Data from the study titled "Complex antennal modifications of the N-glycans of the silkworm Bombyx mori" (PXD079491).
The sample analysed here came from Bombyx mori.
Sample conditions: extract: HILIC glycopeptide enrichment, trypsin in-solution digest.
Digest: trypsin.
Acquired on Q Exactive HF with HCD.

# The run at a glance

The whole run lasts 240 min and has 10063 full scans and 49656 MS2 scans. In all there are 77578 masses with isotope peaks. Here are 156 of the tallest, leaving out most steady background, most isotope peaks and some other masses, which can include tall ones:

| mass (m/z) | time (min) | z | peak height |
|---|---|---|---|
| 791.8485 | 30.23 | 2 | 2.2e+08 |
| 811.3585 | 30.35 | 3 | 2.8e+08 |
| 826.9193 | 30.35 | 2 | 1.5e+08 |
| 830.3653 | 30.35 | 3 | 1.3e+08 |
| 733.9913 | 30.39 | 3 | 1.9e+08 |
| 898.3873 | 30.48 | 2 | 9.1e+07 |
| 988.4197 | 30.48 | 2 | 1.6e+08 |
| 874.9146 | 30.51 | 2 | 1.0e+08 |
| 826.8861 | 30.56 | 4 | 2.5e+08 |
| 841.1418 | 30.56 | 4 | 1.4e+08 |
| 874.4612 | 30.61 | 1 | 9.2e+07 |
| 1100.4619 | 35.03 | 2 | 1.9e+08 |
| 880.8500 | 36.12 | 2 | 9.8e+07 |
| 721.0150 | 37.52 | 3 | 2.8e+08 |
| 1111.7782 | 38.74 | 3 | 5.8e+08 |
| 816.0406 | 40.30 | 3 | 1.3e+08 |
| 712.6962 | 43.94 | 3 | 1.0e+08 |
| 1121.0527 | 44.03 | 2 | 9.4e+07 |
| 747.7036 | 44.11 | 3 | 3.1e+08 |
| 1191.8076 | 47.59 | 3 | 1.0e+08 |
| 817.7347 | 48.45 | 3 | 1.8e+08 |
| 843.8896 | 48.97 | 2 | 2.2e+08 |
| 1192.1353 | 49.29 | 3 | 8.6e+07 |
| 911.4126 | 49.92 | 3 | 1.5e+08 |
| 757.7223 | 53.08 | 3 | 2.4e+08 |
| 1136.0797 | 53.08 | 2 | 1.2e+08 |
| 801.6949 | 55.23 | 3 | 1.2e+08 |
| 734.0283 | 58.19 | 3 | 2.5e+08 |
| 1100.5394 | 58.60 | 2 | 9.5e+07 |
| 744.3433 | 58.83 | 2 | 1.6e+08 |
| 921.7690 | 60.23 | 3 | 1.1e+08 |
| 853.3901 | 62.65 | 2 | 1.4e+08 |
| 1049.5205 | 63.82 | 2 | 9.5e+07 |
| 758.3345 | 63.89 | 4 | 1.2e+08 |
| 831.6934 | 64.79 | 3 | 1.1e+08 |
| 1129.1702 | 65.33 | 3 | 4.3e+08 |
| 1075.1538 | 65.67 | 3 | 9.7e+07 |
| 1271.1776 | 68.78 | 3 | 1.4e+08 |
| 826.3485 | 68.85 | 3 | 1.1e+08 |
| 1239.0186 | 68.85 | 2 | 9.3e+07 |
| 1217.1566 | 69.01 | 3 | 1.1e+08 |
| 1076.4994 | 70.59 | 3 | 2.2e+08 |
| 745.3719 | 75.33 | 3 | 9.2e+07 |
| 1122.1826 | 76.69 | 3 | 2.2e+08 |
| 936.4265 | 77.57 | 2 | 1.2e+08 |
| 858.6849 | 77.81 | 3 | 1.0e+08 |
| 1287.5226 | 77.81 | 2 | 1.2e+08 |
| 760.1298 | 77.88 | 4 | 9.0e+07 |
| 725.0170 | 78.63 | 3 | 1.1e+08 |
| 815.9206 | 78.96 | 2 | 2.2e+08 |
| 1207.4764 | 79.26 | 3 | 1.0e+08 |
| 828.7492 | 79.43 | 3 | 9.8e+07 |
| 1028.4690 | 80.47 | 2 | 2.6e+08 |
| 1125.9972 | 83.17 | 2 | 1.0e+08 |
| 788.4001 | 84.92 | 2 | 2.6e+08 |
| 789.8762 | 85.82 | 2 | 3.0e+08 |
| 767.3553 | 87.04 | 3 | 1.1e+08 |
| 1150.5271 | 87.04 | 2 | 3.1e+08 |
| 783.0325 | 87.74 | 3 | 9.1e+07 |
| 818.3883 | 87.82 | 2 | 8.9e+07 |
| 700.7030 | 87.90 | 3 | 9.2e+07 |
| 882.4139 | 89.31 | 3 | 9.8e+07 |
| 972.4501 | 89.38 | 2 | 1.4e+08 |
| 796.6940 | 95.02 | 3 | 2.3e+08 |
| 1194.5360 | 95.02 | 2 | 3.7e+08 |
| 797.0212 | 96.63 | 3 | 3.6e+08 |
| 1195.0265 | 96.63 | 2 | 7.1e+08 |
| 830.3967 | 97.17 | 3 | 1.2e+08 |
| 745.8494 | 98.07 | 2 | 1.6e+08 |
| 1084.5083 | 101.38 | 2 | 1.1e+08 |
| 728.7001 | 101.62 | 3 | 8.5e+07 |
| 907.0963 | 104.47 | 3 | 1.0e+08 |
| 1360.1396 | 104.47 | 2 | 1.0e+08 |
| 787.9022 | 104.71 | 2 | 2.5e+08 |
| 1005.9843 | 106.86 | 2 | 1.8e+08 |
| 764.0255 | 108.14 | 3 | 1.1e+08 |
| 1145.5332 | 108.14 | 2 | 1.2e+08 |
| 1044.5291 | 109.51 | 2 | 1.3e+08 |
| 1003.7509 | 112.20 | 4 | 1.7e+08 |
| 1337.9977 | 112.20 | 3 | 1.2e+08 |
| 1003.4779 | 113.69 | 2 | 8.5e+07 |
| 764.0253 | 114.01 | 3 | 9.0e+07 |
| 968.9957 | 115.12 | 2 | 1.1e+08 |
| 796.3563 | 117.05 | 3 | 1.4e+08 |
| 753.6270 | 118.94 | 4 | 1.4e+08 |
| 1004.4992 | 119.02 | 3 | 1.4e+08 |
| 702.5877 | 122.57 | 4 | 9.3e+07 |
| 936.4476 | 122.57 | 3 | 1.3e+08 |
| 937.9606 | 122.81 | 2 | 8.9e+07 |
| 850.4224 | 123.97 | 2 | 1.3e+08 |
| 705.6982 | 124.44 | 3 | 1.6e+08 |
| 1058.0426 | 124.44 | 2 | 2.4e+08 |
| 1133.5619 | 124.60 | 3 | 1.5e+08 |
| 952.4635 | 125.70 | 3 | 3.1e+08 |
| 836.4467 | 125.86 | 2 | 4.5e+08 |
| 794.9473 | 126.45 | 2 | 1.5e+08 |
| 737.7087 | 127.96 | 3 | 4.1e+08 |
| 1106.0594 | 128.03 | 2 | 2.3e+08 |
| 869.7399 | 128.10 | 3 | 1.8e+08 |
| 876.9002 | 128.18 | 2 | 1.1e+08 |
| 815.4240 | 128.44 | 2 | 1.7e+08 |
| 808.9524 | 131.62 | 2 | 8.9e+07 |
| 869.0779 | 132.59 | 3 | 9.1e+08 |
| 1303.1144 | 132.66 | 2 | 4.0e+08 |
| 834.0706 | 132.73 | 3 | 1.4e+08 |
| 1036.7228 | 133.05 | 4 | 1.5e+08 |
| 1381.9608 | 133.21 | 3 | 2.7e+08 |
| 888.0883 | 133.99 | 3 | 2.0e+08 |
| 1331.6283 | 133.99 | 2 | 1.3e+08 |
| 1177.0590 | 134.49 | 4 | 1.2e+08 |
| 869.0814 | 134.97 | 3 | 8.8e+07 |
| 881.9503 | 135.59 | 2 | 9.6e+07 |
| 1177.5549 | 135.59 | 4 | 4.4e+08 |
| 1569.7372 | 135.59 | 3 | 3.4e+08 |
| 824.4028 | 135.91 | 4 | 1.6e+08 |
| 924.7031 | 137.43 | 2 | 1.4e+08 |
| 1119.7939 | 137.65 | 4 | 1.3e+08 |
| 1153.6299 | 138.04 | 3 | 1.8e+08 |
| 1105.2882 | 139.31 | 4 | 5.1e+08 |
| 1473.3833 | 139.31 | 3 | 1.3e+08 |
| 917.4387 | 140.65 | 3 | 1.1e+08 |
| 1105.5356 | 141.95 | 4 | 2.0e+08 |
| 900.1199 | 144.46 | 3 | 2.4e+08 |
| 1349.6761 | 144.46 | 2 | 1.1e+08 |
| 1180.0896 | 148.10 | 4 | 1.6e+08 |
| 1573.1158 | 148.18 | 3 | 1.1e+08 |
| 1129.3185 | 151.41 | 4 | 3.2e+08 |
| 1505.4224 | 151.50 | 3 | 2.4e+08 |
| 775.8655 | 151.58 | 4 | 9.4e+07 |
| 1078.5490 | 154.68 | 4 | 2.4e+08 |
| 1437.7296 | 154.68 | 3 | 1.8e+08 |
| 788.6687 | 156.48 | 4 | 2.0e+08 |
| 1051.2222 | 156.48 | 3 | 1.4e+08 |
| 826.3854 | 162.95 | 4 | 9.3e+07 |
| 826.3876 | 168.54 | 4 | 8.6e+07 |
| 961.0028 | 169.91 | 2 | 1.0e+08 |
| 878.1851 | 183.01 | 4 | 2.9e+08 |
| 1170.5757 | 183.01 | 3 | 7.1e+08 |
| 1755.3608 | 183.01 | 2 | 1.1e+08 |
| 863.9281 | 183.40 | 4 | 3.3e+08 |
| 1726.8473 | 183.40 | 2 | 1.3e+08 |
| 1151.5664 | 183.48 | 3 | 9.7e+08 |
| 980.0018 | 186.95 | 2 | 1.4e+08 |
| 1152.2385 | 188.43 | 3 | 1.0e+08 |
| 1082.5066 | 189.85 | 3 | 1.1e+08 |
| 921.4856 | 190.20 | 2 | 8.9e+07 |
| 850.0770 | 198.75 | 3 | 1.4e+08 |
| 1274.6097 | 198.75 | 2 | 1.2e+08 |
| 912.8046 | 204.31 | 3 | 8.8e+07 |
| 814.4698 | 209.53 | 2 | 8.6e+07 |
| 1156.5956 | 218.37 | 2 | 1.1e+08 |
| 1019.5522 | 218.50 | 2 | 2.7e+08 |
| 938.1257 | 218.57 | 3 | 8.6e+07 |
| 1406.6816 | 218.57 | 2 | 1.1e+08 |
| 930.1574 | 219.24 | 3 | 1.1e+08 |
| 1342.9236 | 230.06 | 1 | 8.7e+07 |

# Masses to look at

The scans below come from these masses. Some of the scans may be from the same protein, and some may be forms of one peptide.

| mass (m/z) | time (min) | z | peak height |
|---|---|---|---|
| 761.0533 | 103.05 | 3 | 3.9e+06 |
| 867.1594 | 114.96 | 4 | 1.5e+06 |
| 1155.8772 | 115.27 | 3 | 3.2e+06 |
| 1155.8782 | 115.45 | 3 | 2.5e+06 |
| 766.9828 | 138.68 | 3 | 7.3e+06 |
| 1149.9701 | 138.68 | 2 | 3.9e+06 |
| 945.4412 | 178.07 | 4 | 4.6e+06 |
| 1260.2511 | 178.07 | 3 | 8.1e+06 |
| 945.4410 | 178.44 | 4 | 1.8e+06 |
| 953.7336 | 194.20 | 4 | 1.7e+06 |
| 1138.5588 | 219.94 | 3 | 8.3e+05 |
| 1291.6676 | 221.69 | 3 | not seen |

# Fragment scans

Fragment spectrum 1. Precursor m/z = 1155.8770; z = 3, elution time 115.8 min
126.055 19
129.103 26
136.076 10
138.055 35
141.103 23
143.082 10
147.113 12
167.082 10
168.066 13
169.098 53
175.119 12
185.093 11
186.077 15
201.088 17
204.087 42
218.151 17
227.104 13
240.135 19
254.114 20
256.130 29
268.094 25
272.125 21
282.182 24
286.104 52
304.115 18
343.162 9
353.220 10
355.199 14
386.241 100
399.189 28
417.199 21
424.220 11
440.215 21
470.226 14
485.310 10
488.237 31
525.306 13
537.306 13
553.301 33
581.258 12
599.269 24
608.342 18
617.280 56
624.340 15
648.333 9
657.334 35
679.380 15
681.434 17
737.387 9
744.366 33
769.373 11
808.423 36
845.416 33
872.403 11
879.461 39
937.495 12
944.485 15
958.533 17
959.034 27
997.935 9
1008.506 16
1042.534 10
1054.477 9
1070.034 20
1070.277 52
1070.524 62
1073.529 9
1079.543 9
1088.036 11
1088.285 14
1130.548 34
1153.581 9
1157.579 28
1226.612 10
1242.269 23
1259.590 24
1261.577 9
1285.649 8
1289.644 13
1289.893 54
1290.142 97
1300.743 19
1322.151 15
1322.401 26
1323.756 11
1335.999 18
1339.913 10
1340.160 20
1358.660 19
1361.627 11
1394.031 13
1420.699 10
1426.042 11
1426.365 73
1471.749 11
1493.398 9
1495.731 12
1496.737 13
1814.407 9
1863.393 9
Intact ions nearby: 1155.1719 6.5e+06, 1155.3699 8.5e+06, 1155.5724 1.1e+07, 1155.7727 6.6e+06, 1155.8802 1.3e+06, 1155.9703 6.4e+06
Peak assignments:
y5 657.33
y10 1130.55
y7 845.42
y6 744.37
y11 1259.59
y12 1358.66
y8 944.49
y1 175.12
y13 1471.75
b25++ 1361.63
imm Y 136.08
b23++ 1261.58
b19++ 1054.48
y9 1073.53
b18++ 997.94
Shortlist:
1. YTC[Carbamidomethyl]VATNVHGTDETSC[Carbamidomethyl]VVIVEGEVTSPEQQR, probability 90%

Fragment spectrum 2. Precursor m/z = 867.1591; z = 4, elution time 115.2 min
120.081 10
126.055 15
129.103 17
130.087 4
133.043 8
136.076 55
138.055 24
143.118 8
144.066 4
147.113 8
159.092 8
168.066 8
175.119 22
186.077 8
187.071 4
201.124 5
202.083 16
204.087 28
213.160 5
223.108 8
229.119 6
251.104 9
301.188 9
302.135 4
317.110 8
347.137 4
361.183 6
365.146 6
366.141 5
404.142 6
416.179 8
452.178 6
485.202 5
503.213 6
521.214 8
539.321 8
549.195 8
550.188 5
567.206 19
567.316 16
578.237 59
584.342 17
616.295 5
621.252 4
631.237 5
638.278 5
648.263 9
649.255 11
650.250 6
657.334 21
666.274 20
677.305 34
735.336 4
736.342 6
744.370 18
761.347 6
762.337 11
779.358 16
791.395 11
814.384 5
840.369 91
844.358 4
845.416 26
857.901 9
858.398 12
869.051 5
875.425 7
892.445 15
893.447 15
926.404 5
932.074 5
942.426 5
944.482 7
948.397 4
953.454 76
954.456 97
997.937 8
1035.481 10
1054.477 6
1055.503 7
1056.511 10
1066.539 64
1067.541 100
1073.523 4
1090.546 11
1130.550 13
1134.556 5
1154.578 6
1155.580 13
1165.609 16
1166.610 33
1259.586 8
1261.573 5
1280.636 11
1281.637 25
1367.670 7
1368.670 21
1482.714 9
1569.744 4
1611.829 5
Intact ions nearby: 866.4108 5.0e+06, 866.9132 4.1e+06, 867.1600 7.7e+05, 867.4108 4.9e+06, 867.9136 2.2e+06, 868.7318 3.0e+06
Same neutral mass as scan 1, at another charge. The peaks in common include scan 1's y1, y5, y6, y7, y8, y9, y10 and y11.
Peak assignments:
imm Y 136.08
y7 845.42
y1 175.12
y5 657.33
y6 744.37
y10 1130.55
y9-NH3 1056.51
b18++ 997.94
y11 1259.59
imm C(cam) 133.04
y9-H2O 1055.50
y8 944.48
b19++ 1054.48
b23++ 1261.57
b17++ 948.40
y9 1073.52
Shortlist:
1. YTC[Carbamidomethyl]VATNVHGTDETSC[Carbamidomethyl]VVIVEGEVTSPEQQR, probability 90%
Another precursor seems to contribute: YSNSDVIIYVGC[Carbamidomethyl]GER, charge 2, m/z 866.41; its peaks: b2 251.10, y3 361.18, b3 365.15, b4 452.18, y4 521.21, b5 567.21, y5 578.24, b6 666.27, y6 677.31, b7 779.36, y7 840.37, b8 892.45, y8 953.45, y9 1066.54, b10 1154.58, y10 1165.61, y11 1280.64, y12 1367.67

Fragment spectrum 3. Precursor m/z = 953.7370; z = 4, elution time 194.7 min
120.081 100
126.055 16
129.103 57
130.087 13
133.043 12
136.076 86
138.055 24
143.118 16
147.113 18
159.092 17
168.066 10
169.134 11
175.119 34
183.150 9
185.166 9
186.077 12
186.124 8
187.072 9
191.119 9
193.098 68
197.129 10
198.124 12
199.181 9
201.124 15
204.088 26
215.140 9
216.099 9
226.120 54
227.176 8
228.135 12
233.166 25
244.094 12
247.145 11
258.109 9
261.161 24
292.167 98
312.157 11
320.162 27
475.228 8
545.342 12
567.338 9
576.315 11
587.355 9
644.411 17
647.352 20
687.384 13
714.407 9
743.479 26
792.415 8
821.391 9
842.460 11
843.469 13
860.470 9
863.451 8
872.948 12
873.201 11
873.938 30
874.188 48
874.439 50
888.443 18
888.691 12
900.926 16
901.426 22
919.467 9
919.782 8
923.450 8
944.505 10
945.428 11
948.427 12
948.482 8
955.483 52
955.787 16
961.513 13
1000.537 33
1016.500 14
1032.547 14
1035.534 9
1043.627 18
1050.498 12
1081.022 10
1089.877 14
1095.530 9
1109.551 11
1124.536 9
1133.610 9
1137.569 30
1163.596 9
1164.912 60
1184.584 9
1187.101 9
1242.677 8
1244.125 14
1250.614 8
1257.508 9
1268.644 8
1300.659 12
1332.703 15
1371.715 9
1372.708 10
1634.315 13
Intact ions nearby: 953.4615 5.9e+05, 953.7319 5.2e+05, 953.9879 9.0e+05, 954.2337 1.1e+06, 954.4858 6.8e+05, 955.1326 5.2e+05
Peak assignments:
imm F 120.08
a2 292.17
imm Y 136.08
a1 193.10
y31+++ 1164.91
y31++++ 13C2 874.44
y31++++ 13C 874.19
y1 175.12
y10 1000.54
y31++++ 873.94
b2 320.16
y29+++ 1089.88
y29++ 1634.32
imm C(cam) 133.04
b17++ 1050.50
int(PVD) 312.16
y8 842.46
y13 13C 1372.71
y13 1371.72
y5 567.34
int(GTG) 216.10
y6 714.41
Shortlist:
1. [Carbamidomethyl]-YVPQPVDINTC[Carbamidomethyl]SVYDKYDILEEIGTGAFGVVHR, probability 35%
2. anything else, probability 65%

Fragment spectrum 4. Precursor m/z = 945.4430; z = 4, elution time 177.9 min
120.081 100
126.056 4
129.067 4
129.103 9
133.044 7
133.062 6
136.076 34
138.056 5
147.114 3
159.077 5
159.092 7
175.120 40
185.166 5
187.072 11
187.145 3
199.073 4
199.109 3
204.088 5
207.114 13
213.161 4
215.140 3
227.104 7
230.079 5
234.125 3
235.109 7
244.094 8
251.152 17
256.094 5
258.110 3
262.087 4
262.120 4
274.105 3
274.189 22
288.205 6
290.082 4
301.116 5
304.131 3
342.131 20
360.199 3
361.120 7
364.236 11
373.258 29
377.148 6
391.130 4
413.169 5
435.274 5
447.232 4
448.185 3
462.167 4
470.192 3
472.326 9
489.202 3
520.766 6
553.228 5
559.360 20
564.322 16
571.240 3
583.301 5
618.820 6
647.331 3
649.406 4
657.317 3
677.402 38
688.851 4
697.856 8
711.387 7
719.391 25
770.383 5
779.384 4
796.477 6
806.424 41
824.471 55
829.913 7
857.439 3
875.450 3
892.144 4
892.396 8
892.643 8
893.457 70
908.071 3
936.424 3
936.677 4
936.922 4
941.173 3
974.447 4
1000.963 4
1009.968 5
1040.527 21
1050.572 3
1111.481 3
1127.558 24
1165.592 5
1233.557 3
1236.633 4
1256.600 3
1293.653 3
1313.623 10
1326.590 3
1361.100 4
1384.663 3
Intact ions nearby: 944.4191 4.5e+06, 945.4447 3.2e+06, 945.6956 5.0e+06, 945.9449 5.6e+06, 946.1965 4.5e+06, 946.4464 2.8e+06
Peak assignments:
imm F 120.08
y8 893.46
b7 824.47
y7 806.42
y1 175.12
b6 677.40
imm Y 136.08
y3 373.26
y6 719.39
y10 1127.56
y2 274.19
y9 1040.53
y5 559.36
int(PED) 342.13
b2 251.15
b5 564.32
int(SF-CO) 207.11
int(DA) 187.07
b3 364.24
y12 1313.62
y4 472.33
int(DAG) 244.09
b13++ 697.86
imm C(cam) 133.04
int(SF) 235.11
int(PE) 227.10
b15++ 829.91
int(C[Carbamidomethyl]EA) 361.12
y9++ 520.77
a7 796.48
b11++ 618.82
int(FND) 377.15
int(ND) 230.08
int(PEDA) 413.17
b10++ 583.30
b4 435.27
b10 1165.59
int(GT) 159.08
int(NDA) 301.12
b14-H2O++ 770.38
int(GES-H2O) 256.09
b18++ 1009.97
int(C[Carbamidomethyl]E) 290.08
y8++ 447.23
int(TC[Carbamidomethyl]) 262.09
b14++ 779.38
b17++ 974.45
b18-H2O++ 1000.96
int(AG) 129.07
b11 1236.63
b13-H2O++ 688.85
a6 649.41
int(TC[Carbamidomethyl]EA) 462.17
int(TC[Carbamidomethyl]E) 391.13
b25-H2O++ 1361.10
int(FN) 262.12
y11 1256.60
int(FN-CO) 234.13
int(GES) 274.11
b12++ 647.33
y8-H2O 875.45
int(AFND) 448.19
b22++ 1233.56
int(PE-CO) 199.11
int(FPED) 489.20
int(PEDAG) 470.19
y6++ 360.20
b24++ 1326.59
y12++ 657.32
y20++ 1111.48
int(PEDAGT) 571.24
b9 1050.57
parent-NH3++++ 941.17
y13 1384.66
b12 1293.65
int(AGE) 258.11
Shortlist:
1. LHIAEIFPEDAGTYTC[Carbamidomethyl]EAFNDAGESFSSC[Carbamidomethyl]SVVVR, probability 99%

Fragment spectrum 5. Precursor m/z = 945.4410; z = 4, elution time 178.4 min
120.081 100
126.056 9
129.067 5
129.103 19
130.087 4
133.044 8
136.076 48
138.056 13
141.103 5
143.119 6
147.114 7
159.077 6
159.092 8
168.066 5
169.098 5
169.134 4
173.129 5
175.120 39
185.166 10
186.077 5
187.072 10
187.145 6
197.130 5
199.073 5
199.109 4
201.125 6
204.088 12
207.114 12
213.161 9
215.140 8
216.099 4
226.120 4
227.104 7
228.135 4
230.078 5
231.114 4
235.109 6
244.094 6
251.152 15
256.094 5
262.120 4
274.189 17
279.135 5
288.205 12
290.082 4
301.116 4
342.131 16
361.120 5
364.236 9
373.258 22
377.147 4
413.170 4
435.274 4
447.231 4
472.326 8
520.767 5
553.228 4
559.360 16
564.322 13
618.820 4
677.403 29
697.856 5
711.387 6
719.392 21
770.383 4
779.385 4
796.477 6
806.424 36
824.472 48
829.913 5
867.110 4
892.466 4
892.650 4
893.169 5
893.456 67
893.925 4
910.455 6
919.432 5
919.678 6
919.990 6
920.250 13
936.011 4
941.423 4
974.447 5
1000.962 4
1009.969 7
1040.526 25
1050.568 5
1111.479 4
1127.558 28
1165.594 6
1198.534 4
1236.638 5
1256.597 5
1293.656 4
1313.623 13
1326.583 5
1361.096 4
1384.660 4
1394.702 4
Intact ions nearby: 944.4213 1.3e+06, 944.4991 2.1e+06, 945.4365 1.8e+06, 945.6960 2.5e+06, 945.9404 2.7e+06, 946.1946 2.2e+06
Same precursor as scan 4. Recurring here: scan 4's y8++, y9, y9++, y10, y11, y12, y13 and y20++.
Peak assignments:
imm F 120.08
y8 893.46
b7 824.47
imm Y 136.08
y1 175.12
y7 806.42
b6 677.40
y10 1127.56
y9 1040.53
y3 373.26
y6 719.39
y2 274.19
int(PED) 342.13
y5 559.36
b2 251.15
b5 564.32
y12 1313.62
int(SF-CO) 207.11
int(DA) 187.07
b3 364.24
y4 472.33
imm C(cam) 133.04
int(PE) 227.10
b18++ 1009.97
int(DAG) 244.09
b10 1165.59
int(SF) 235.11
int(GT) 159.08
a7 796.48
b11 1236.64
b13++ 697.86
b15++ 829.91
int(C[Carbamidomethyl]EA) 361.12
b17++ 974.45
int(AG) 129.07
y11 1256.60
b24++ 1326.58
int(ND) 230.08
y9++ 520.77
b9 1050.57
int(PEDA) 413.17
b14-H2O++ 770.38
int(FND) 377.15
y13 1384.66
int(NDA) 301.12
b11++ 618.82
b25-H2O++ 1361.10
int(FN) 262.12
b18-H2O++ 1000.96
int(C[Carbamidomethyl]E) 290.08
y20++ 1111.48
b4 435.27
b14++ 779.39
y8++ 447.23
b13 1394.70
b12 1293.66
int(PE-CO) 199.11
Shortlist:
1. LHIAEIFPEDAGTYTC[Carbamidomethyl]EAFNDAGESFSSC[Carbamidomethyl]SVVVR, probability 99%

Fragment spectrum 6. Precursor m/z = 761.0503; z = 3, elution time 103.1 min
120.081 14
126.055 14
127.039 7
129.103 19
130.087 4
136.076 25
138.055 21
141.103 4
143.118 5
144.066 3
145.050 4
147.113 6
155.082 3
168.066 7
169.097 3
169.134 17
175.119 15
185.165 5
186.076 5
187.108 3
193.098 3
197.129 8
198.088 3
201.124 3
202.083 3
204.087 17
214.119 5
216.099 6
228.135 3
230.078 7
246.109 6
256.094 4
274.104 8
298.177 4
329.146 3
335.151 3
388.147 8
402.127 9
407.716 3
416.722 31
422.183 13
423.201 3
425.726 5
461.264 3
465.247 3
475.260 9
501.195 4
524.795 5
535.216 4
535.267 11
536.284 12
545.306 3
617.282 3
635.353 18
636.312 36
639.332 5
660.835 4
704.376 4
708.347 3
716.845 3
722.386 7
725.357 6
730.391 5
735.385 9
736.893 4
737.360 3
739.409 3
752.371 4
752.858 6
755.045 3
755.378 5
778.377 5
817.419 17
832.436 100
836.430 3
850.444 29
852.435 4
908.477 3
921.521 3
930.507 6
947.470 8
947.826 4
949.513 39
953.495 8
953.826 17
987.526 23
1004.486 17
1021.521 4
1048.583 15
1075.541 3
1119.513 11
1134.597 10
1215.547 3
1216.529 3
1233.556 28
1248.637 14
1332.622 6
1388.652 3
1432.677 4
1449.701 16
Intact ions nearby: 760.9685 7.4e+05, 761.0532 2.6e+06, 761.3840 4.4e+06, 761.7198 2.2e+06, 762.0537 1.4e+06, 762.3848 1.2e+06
Peak assignments:
y7 832.44
b9 949.51
y5 636.31
y7++ 416.72
b8 850.44
y11 1233.56
b6 635.35
int(PV-CO) 169.13
y9 1004.49
b14 1449.70
y1 175.12
b10 1048.58
y3 422.18
b5 536.28
y4 535.27
y10 1119.51
y6 735.39
int(NDGD) 402.13
b9++ 475.26
int(PV) 197.13
y8 947.47
b7 722.39
int(ND) 230.08
b14++ 725.36
y12 1332.62
int(SQ) 216.10
parent-NH3+++ 755.38
b10++ 524.80
b8++ 425.73
a2 185.17
b12++ 639.33
int(VN) 214.12
int(PVT) 298.18
b7-H2O 704.38
b14-NH3 1432.68
int(VS-H2O) 169.10
y11-NH3 1216.53
int(VDHA) 423.20
int(ND-CO) 202.08
int(VT) 201.12
b14-NH3++ 716.85
b4 465.25
int(QV) 228.14
y2 335.15
y7-H2O++ 407.72
int(VS) 187.11
y11++ 617.28
y11-H2O 1215.55
a9 921.52
parent-H2O+++ 755.05
int(VND) 329.15
int(SQ-H2O) 198.09
Shortlist:
1. IVDHAVSQVVNDGDPVTLSC[Carbamidomethyl]R, probability 99%

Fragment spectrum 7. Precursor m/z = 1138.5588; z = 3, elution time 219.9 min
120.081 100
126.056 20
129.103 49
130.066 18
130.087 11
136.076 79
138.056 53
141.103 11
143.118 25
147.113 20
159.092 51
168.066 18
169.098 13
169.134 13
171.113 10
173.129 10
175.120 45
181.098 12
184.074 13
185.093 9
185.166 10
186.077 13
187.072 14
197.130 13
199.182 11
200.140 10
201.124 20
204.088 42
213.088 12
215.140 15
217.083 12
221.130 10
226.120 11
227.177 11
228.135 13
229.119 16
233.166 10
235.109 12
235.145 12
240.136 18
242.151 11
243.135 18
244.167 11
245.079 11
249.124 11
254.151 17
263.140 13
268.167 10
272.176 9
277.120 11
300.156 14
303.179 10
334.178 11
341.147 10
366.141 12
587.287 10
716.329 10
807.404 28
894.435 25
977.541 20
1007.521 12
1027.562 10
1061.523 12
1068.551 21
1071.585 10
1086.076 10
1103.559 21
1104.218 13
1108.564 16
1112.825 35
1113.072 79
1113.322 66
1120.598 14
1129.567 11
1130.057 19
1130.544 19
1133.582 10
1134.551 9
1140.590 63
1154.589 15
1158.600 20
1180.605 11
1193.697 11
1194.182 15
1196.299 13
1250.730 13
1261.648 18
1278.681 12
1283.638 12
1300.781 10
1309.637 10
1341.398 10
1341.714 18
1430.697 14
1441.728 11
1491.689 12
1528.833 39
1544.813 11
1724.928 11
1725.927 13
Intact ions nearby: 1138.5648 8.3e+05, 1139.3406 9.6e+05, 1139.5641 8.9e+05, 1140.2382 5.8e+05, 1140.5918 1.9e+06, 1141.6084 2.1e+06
Peak assignments:
imm F 120.08
y1 175.12
y7 807.40
y8 894.44
y10 1154.59
y12 1430.70
y9 1007.52
y11 1283.64
a2 199.18
b2 227.18
y3++ 226.12
Shortlist:
1. LINLHDAFEDDDEMVLIFEFLSGGELFER, probability 90%

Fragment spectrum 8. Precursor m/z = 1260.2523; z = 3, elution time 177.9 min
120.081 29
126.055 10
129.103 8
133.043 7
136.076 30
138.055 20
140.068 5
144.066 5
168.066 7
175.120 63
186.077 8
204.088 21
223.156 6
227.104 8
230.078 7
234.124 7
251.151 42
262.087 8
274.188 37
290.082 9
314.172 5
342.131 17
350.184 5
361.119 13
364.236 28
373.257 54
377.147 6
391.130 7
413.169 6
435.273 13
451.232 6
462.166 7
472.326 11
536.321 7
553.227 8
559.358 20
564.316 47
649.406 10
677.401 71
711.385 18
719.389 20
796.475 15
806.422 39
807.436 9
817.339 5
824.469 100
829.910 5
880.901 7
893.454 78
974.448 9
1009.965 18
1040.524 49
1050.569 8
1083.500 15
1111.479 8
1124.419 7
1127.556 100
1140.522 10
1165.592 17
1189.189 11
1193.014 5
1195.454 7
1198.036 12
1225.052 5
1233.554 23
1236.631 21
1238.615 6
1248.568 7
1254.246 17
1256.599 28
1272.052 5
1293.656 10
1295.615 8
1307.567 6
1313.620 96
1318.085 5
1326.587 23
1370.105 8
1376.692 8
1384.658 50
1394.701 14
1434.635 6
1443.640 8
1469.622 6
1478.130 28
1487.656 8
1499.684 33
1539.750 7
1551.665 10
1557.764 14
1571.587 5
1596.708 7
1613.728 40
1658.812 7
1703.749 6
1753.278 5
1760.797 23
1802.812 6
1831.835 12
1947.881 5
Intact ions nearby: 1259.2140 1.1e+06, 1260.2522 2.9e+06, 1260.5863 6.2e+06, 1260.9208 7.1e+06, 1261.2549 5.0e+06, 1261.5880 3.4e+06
Same neutral mass as scan 5, at another charge. Recurring here: scan 5's y7, y8, y9, y10, y11, y12, y13 and y20++.
Peak assignments:
b7 824.47
y10 1127.56
y12 1313.62
y8 893.45
b6 677.40
y1 175.12
y3 373.26
y13 1384.66
y9 1040.52
b5 564.32
b2 251.15
y15 1613.73
y7 806.42
y2 274.19
y14 1499.68
imm Y 136.08
imm F 120.08
y27++ 1478.13
b3 364.24
y11 1256.60
b24++ 1326.59
b22++ 1233.55
y16 1760.80
b11 1236.63
y6 719.39
y5 559.36
b18++ 1009.97
b10 1165.59
parent-H2O+++ 1254.25
int(PED) 342.13
a7 796.48
b19++ 1083.50
b13 1394.70
b14 1557.76
int(C[Carbamidomethyl]EA) 361.12
b4 435.27
b21++ 1198.04
y17 1831.84
y4 472.33
a6 649.41
y28++ 1551.67
b20++ 1140.52
b12 1293.66
int(C[Carbamidomethyl]E) 290.08
b17++ 974.45
b9 1050.57
b26++ 1443.64
b25++ 1370.11
int(PE) 227.10
b13-H2O 1376.69
int(TC[Carbamidomethyl]) 262.09
y20++ 1111.48
y12-H2O 1295.62
int(ND) 230.08
b15 1658.81
y15-NH3 1596.71
a5 536.32
b14-H2O 1539.75
int(TC[Carbamidomethyl]E) 391.13
int(TC[Carbamidomethyl]EA) 462.17
imm C(cam) 133.04
y16++ 880.90
a2 223.16
int(HIAE) 451.23
b31++ 1703.75
b26-H2O++ 1434.64
int(PEDA) 413.17
y27-NH3++ 1469.62
y24++ 1307.57
int(FND) 377.15
b33++ 1802.81
y23++ 1272.05
int(IAE) 314.17
y21++ 1193.01
b22-NH3++ 1225.05
b17 1947.88
b32++ 1753.28
b24-NH3++ 1318.09
b15++ 829.91
Shortlist:
1. LHIAEIFPEDAGTYTC[Carbamidomethyl]EAFNDAGESFSSC[Carbamidomethyl]SVVVR, probability 99%

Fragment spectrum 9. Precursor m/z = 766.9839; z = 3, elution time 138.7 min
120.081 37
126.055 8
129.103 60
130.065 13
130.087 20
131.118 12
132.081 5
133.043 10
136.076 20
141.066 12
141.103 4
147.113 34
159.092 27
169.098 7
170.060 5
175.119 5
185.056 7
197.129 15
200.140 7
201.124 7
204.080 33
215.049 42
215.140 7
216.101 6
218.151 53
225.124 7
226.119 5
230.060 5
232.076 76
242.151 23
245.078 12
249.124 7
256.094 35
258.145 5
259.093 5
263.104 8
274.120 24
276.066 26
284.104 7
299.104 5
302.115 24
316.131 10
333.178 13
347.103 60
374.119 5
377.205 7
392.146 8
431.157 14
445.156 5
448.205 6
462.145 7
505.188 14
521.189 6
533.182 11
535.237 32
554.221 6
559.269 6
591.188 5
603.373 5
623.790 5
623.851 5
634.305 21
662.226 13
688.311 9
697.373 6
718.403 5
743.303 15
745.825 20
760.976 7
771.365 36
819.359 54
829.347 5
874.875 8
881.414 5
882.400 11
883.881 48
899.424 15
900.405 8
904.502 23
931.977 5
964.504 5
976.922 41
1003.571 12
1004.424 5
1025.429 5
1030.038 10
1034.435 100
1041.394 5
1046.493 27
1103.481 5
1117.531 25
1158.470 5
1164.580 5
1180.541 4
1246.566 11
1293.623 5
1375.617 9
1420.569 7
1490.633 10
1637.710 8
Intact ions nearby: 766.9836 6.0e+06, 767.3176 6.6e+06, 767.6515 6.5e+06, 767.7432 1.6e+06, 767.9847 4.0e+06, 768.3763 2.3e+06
Peak assignments:
y17++ 1034.44
b2 232.08
y1-H2O 129.10
b3 347.10
y14++ 819.36
y2 218.15
y15++ 883.88
y16++ 976.92
imm F 120.08
y7 771.37
y1 147.11
a2 204.08
y5 535.24
imm W 159.09
y9 1046.49
int(C[Carbamidomethyl]D) 276.07
y10 1117.53
int(DW-CO) 274.12
int(DW) 302.12
y6 634.31
y13++ 745.83
y1-NH3 130.09
y18+++ 743.30
y8 899.42
int(DWE) 431.16
a4 505.19
y3 333.18
b5 662.23
int(DE) 245.08
y11 1246.57
b4 533.18
y8-NH3 882.40
y13 1490.63
imm C(cam) 133.04
int(WE) 316.13
y12++ 688.31
y12 1375.62
y14 1637.71
int(FD) 263.10
int(EFD) 392.15
y15-H2O++ 874.88
y2-H2O 200.14
parent-H2O+++ 760.98
int(C[Carbamidomethyl]DW) 462.15
y2-NH3 201.12
y10++ 559.27
int(EFDE) 521.19
y4 448.21
int(DEEA) 445.16
y11++ 623.79
y8-H2O 881.41
int(DEE) 374.12
int(C[Carbamidomethyl]DWE) 591.19
b17++ 1041.39
y17-H2O++ 1025.43
int(EE) 259.09
Shortlist:
1. AC[Carbamidomethyl]DWEFDEEAFQHVSDDAK, probability 99%

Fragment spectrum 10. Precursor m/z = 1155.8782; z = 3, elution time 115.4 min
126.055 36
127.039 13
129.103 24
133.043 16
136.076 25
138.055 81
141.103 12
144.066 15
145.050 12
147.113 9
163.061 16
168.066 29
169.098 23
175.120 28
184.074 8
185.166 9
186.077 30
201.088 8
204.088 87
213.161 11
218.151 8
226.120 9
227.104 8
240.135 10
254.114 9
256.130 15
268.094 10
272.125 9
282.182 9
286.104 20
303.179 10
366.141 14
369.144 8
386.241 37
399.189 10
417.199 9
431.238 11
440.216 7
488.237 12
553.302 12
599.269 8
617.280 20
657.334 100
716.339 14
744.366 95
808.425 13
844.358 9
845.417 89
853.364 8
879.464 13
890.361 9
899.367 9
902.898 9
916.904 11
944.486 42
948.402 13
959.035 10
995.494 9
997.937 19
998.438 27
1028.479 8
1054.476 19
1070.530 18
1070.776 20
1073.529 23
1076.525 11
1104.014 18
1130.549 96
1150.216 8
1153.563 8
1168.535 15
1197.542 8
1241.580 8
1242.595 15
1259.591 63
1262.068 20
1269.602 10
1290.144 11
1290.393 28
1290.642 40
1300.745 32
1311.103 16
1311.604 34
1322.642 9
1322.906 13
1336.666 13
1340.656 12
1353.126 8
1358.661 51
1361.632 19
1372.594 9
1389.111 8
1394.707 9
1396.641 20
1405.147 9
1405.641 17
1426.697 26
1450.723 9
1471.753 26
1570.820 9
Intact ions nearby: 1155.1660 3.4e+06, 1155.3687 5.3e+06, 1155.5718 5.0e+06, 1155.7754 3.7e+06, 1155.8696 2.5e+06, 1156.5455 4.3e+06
The same precursor as scan 1 and at about the same time. Recurring here: scan 1's y6, y7, y8, y9, y10, y11, y12 and y13.
Peak assignments:
y5 657.33
y10 1130.55
y6 744.37
y7 845.42
y11 1259.59
y12 1358.66
y8 944.49
b24++ 13C 1311.60
y1 175.12
b18++ 13C 998.44
y13 1471.75
imm Y 136.08
y9 1073.53
b26-NH3++ 1396.64
b18++ 997.94
b25++ 1361.63
b19++ 1054.48
b20++ 1104.01
b26++ 13C 1405.64
imm C(cam) 133.04
b24++ 1311.10
b21++ 1168.54
b17++ 948.40
y12-H2O 1340.66
y3 431.24
int(VI) 213.16
y2 303.18
b16-NH3++ 890.36
int(VI-CO) 185.17
y14 1570.82
b26++ 1405.15
int(EVTS) 417.20
int(PE) 227.10
y11-H2O 1241.58
Shortlist:
1. YTC[Carbamidomethyl]VATNVHGTDETSC[Carbamidomethyl]VVIVEGEVTSPEQQR, probability 90%

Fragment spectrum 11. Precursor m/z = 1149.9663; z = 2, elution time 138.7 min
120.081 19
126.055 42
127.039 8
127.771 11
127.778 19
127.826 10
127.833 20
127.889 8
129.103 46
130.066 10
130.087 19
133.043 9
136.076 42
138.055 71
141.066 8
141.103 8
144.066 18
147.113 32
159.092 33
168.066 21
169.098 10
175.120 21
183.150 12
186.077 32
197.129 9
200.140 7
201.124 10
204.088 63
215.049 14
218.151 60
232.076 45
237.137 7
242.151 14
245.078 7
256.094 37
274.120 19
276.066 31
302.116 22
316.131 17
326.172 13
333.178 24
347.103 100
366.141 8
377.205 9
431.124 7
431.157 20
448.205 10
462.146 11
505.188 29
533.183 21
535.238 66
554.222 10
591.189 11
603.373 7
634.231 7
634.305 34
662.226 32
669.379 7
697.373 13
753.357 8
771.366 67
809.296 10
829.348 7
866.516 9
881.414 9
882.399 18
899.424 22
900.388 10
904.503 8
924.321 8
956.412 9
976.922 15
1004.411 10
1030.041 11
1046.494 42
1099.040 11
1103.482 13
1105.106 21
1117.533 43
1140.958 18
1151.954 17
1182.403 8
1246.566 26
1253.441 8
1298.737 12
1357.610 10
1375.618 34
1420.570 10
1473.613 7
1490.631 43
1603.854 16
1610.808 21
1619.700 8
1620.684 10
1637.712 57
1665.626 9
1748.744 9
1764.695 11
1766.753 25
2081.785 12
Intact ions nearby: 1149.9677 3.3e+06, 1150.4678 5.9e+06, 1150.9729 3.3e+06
Same neutral mass as scan 9, in a different charge state and at about the same time. Shared peaks include scan 9's y8, y9, y10, y11, y12, y13, y14 and y16++.
Peak assignments:
b3 347.10
y7 771.37
y5 535.24
y2 218.15
y14 1637.71
y1-H2O 129.10
b2 232.08
y10 1117.53
y13 1490.63
y9 1046.49
y12 1375.62
y6 634.31
imm W 159.09
b5 662.23
y1 147.11
int(C[Carbamidomethyl]D) 276.07
a4 505.19
y11 1246.57
y15 1766.75
y3 333.18
int(DW) 302.12
y8 899.42
b4 533.18
int(DWE) 431.16
imm F 120.08
int(DW-CO) 274.12
y1-NH3 130.09
parent-H2O++ 1140.96
y8-NH3 882.40
int(WE) 316.13
y16++ 976.92
b17 2081.79
int(C[Carbamidomethyl]DW) 462.15
b14 1764.70
int(C[Carbamidomethyl]DWE) 591.19
y12-H2O 1357.61
y14-NH3 1620.68
y2-NH3 201.12
b6 809.30
y4 448.21
b13 1665.63
imm C(cam) 133.04
y8-H2O 881.41
y15-H2O 1748.74
b7 924.32
b10 1253.44
b9 1182.40
y14-H2O 1619.70
y7-H2O 753.36
y2-H2O 200.14
int(DE) 245.08
y13-NH3 1473.61
a5 634.23
int(HV) 237.14
Shortlist:
1. AC[Carbamidomethyl]DWEFDEEAFQHVSDDAK, probability 99%

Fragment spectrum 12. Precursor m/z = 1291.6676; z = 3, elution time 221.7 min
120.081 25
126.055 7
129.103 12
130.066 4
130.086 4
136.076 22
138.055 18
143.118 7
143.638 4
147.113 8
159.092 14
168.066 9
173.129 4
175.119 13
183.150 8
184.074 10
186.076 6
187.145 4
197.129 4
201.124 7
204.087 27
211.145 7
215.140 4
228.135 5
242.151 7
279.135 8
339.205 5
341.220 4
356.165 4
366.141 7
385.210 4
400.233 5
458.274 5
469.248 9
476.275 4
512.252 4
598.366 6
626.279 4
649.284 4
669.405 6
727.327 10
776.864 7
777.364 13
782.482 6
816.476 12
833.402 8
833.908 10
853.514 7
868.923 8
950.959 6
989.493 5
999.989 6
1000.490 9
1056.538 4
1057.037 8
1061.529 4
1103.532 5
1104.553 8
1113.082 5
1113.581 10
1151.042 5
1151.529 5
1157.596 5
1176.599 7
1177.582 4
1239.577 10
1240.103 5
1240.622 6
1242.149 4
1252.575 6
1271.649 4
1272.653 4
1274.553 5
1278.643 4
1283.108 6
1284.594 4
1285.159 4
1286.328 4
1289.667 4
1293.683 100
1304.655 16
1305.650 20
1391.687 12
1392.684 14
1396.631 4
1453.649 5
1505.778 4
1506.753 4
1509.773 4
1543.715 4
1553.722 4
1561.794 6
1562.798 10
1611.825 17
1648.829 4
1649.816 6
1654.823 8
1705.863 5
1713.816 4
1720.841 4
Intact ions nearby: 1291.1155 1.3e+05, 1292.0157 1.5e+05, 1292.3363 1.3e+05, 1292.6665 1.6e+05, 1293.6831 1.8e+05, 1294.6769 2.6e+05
Peak assignments:
imm F 120.08
imm Y 136.08
y12 13C 1305.65
y12 1304.66
imm W 159.09
y13 13C 1392.68
y13 1391.69
y1-H2O 129.10
y15 13C 1562.80
y1 147.11
y15 1561.79
y9 989.49
b13 1453.65
b12 1396.63
y4 476.28
y1-NH3 130.09
b5-H2O 512.25
y16 1648.83
Shortlist:
1. EPVGFYTDMWAVGVLAYVLLSGLSPFAGNNDIDTLK, probability 90%

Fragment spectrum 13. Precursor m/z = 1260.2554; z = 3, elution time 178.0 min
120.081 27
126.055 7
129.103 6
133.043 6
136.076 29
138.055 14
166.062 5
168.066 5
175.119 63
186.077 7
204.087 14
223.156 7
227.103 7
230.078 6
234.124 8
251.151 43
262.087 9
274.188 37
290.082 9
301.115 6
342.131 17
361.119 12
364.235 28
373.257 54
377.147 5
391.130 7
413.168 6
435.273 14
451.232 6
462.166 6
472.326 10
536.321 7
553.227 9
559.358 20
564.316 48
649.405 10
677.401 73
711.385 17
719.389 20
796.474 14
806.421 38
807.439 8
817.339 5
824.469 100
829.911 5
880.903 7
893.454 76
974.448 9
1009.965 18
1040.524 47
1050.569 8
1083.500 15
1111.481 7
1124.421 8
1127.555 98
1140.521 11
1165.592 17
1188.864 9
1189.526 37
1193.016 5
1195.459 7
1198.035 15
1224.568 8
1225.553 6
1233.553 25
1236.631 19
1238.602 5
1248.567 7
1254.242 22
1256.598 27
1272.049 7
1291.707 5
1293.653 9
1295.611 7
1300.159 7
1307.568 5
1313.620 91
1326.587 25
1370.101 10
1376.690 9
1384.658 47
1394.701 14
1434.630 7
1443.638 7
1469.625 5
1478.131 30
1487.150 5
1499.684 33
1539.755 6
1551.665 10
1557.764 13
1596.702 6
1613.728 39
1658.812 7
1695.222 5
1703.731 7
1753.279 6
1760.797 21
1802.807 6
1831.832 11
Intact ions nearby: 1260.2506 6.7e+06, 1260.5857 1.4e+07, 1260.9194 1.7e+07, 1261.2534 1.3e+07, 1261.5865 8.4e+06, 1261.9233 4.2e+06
Same neutral mass as scan 4, at another charge and at about the same time. Shared peaks include that scan's y7, y8, y9, y10, y11, y12, y13 and y20++.
Peak assignments:
b7 824.47
y10 1127.56
y12 1313.62
y8 893.45
b6 677.40
y1 175.12
y3 373.26
b5 564.32
y9 1040.52
y13 1384.66
b2 251.15
y15 1613.73
y7 806.42
y2 274.19
b21-NH3++ 1189.53
y14 1499.68
y27++ 1478.13
imm Y 136.08
b3 364.24
imm F 120.08
y11 1256.60
b22++ 1233.55
b24++ 1326.59
parent-H2O+++ 1254.24
y16 1760.80
y5 559.36
y6 719.39
b11 1236.63
b18++ 1009.97
b10 1165.59
int(PED) 342.13
b19++ 1083.50
b21++ 1198.04
b13 1394.70
a7 796.47
b4 435.27
b14 1557.76
int(C[Carbamidomethyl]EA) 361.12
b20++ 1140.52
y17 1831.83
a6 649.41
b25++ 1370.10
y4 472.33
y28++ 1551.67
b12 1293.65
int(C[Carbamidomethyl]E) 290.08
b13-H2O 1376.69
b17++ 974.45
int(TC[Carbamidomethyl]) 262.09
b9 1050.57
y16++ 880.90
y20++ 1111.48
b26-H2O++ 1434.63
y23++ 1272.05
b26++ 1443.64
y12-H2O 1295.61
b31++ 1703.73
b15 1658.81
a2 223.16
a5 536.32
int(PE) 227.10
int(TC[Carbamidomethyl]E) 391.13
int(PEDA) 413.17
int(TC[Carbamidomethyl]EA) 462.17
imm C(cam) 133.04
int(ND) 230.08
int(NDA) 301.12
int(HIAE) 451.23
b14-H2O 1539.76
y15-NH3 1596.70
b33++ 1802.81
b32++ 1753.28
y27-NH3++ 1469.63
int(FND) 377.15
y24++ 1307.57
b27++ 1487.15
y21++ 1193.02
b15++ 829.91
b31-NH3++ 1695.22
Shortlist:
1. LHIAEIFPEDAGTYTC[Carbamidomethyl]EAFNDAGESFSSC[Carbamidomethyl]SVVVR, probability 99%

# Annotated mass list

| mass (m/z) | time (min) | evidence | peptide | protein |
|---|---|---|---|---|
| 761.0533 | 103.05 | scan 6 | IVDHAVSQVVNDGDPVTLSC[Carbamidomethyl]R | Hemolin (A0A8R2M820) |
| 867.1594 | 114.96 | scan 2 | YTC[Carbamidomethyl]VATNVHGTDETSC[Carbamidomethyl]VVIVEGEVTSPEQQR | Hemolin (A0A8R2M820) |
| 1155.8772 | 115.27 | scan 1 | YTC[Carbamidomethyl]VATNVHGTDETSC[Carbamidomethyl]VVIVEGEVTSPEQQR | Hemolin (A0A8R2M820) |
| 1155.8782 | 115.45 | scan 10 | YTC[Carbamidomethyl]VATNVHGTDETSC[Carbamidomethyl]VVIVEGEVTSPEQQR | Hemolin (A0A8R2M820) |
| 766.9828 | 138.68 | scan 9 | AC[Carbamidomethyl]DWEFDEEAFQHVSDDAK | Hemolin (A0A8R2M820) |
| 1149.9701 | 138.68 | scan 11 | AC[Carbamidomethyl]DWEFDEEAFQHVSDDAK | Hemolin (A0A8R2M820) |
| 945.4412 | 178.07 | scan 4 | LHIAEIFPEDAGTYTC[Carbamidomethyl]EAFNDAGESFSSC[Carbamidomethyl]SVVVR | Hemolin (A0A8R2M820) |
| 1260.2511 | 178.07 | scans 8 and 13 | LHIAEIFPEDAGTYTC[Carbamidomethyl]EAFNDAGESFSSC[Carbamidomethyl]SVVVR | Hemolin (A0A8R2M820) |
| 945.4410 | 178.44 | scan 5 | LHIAEIFPEDAGTYTC[Carbamidomethyl]EAFNDAGESFSSC[Carbamidomethyl]SVVVR | Hemolin (A0A8R2M820) |
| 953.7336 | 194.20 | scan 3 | [Carbamidomethyl]-YVPQPVDINTC[Carbamidomethyl]SVYDKYDILEEIGTGAFGVVHR (only a guess) | Hemolin (A0A8R2M820), if the peptide is right |
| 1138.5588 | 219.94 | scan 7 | LINLHDAFEDDDEMVLIFEFLSGGELFER | Hemolin (A0A8R2M820) |
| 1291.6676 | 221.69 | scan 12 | EPVGFYTDMWAVGVLAYVLLSGLSPFAGNNDIDTLK | Hemolin (A0A8R2M820) |

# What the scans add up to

- Scans 1, 2, 4, 5, 6, 7, 8, 9, 10, 11, 12 and 13: 6 peptides of Hemolin (A0A8R2M820). These scans cover residues 9000-9028, 9115-9150, 9154-9172, 9459-9489, 9688-9708 and 9743-9776 of its 9878 residues. Scan 3 may belong here too.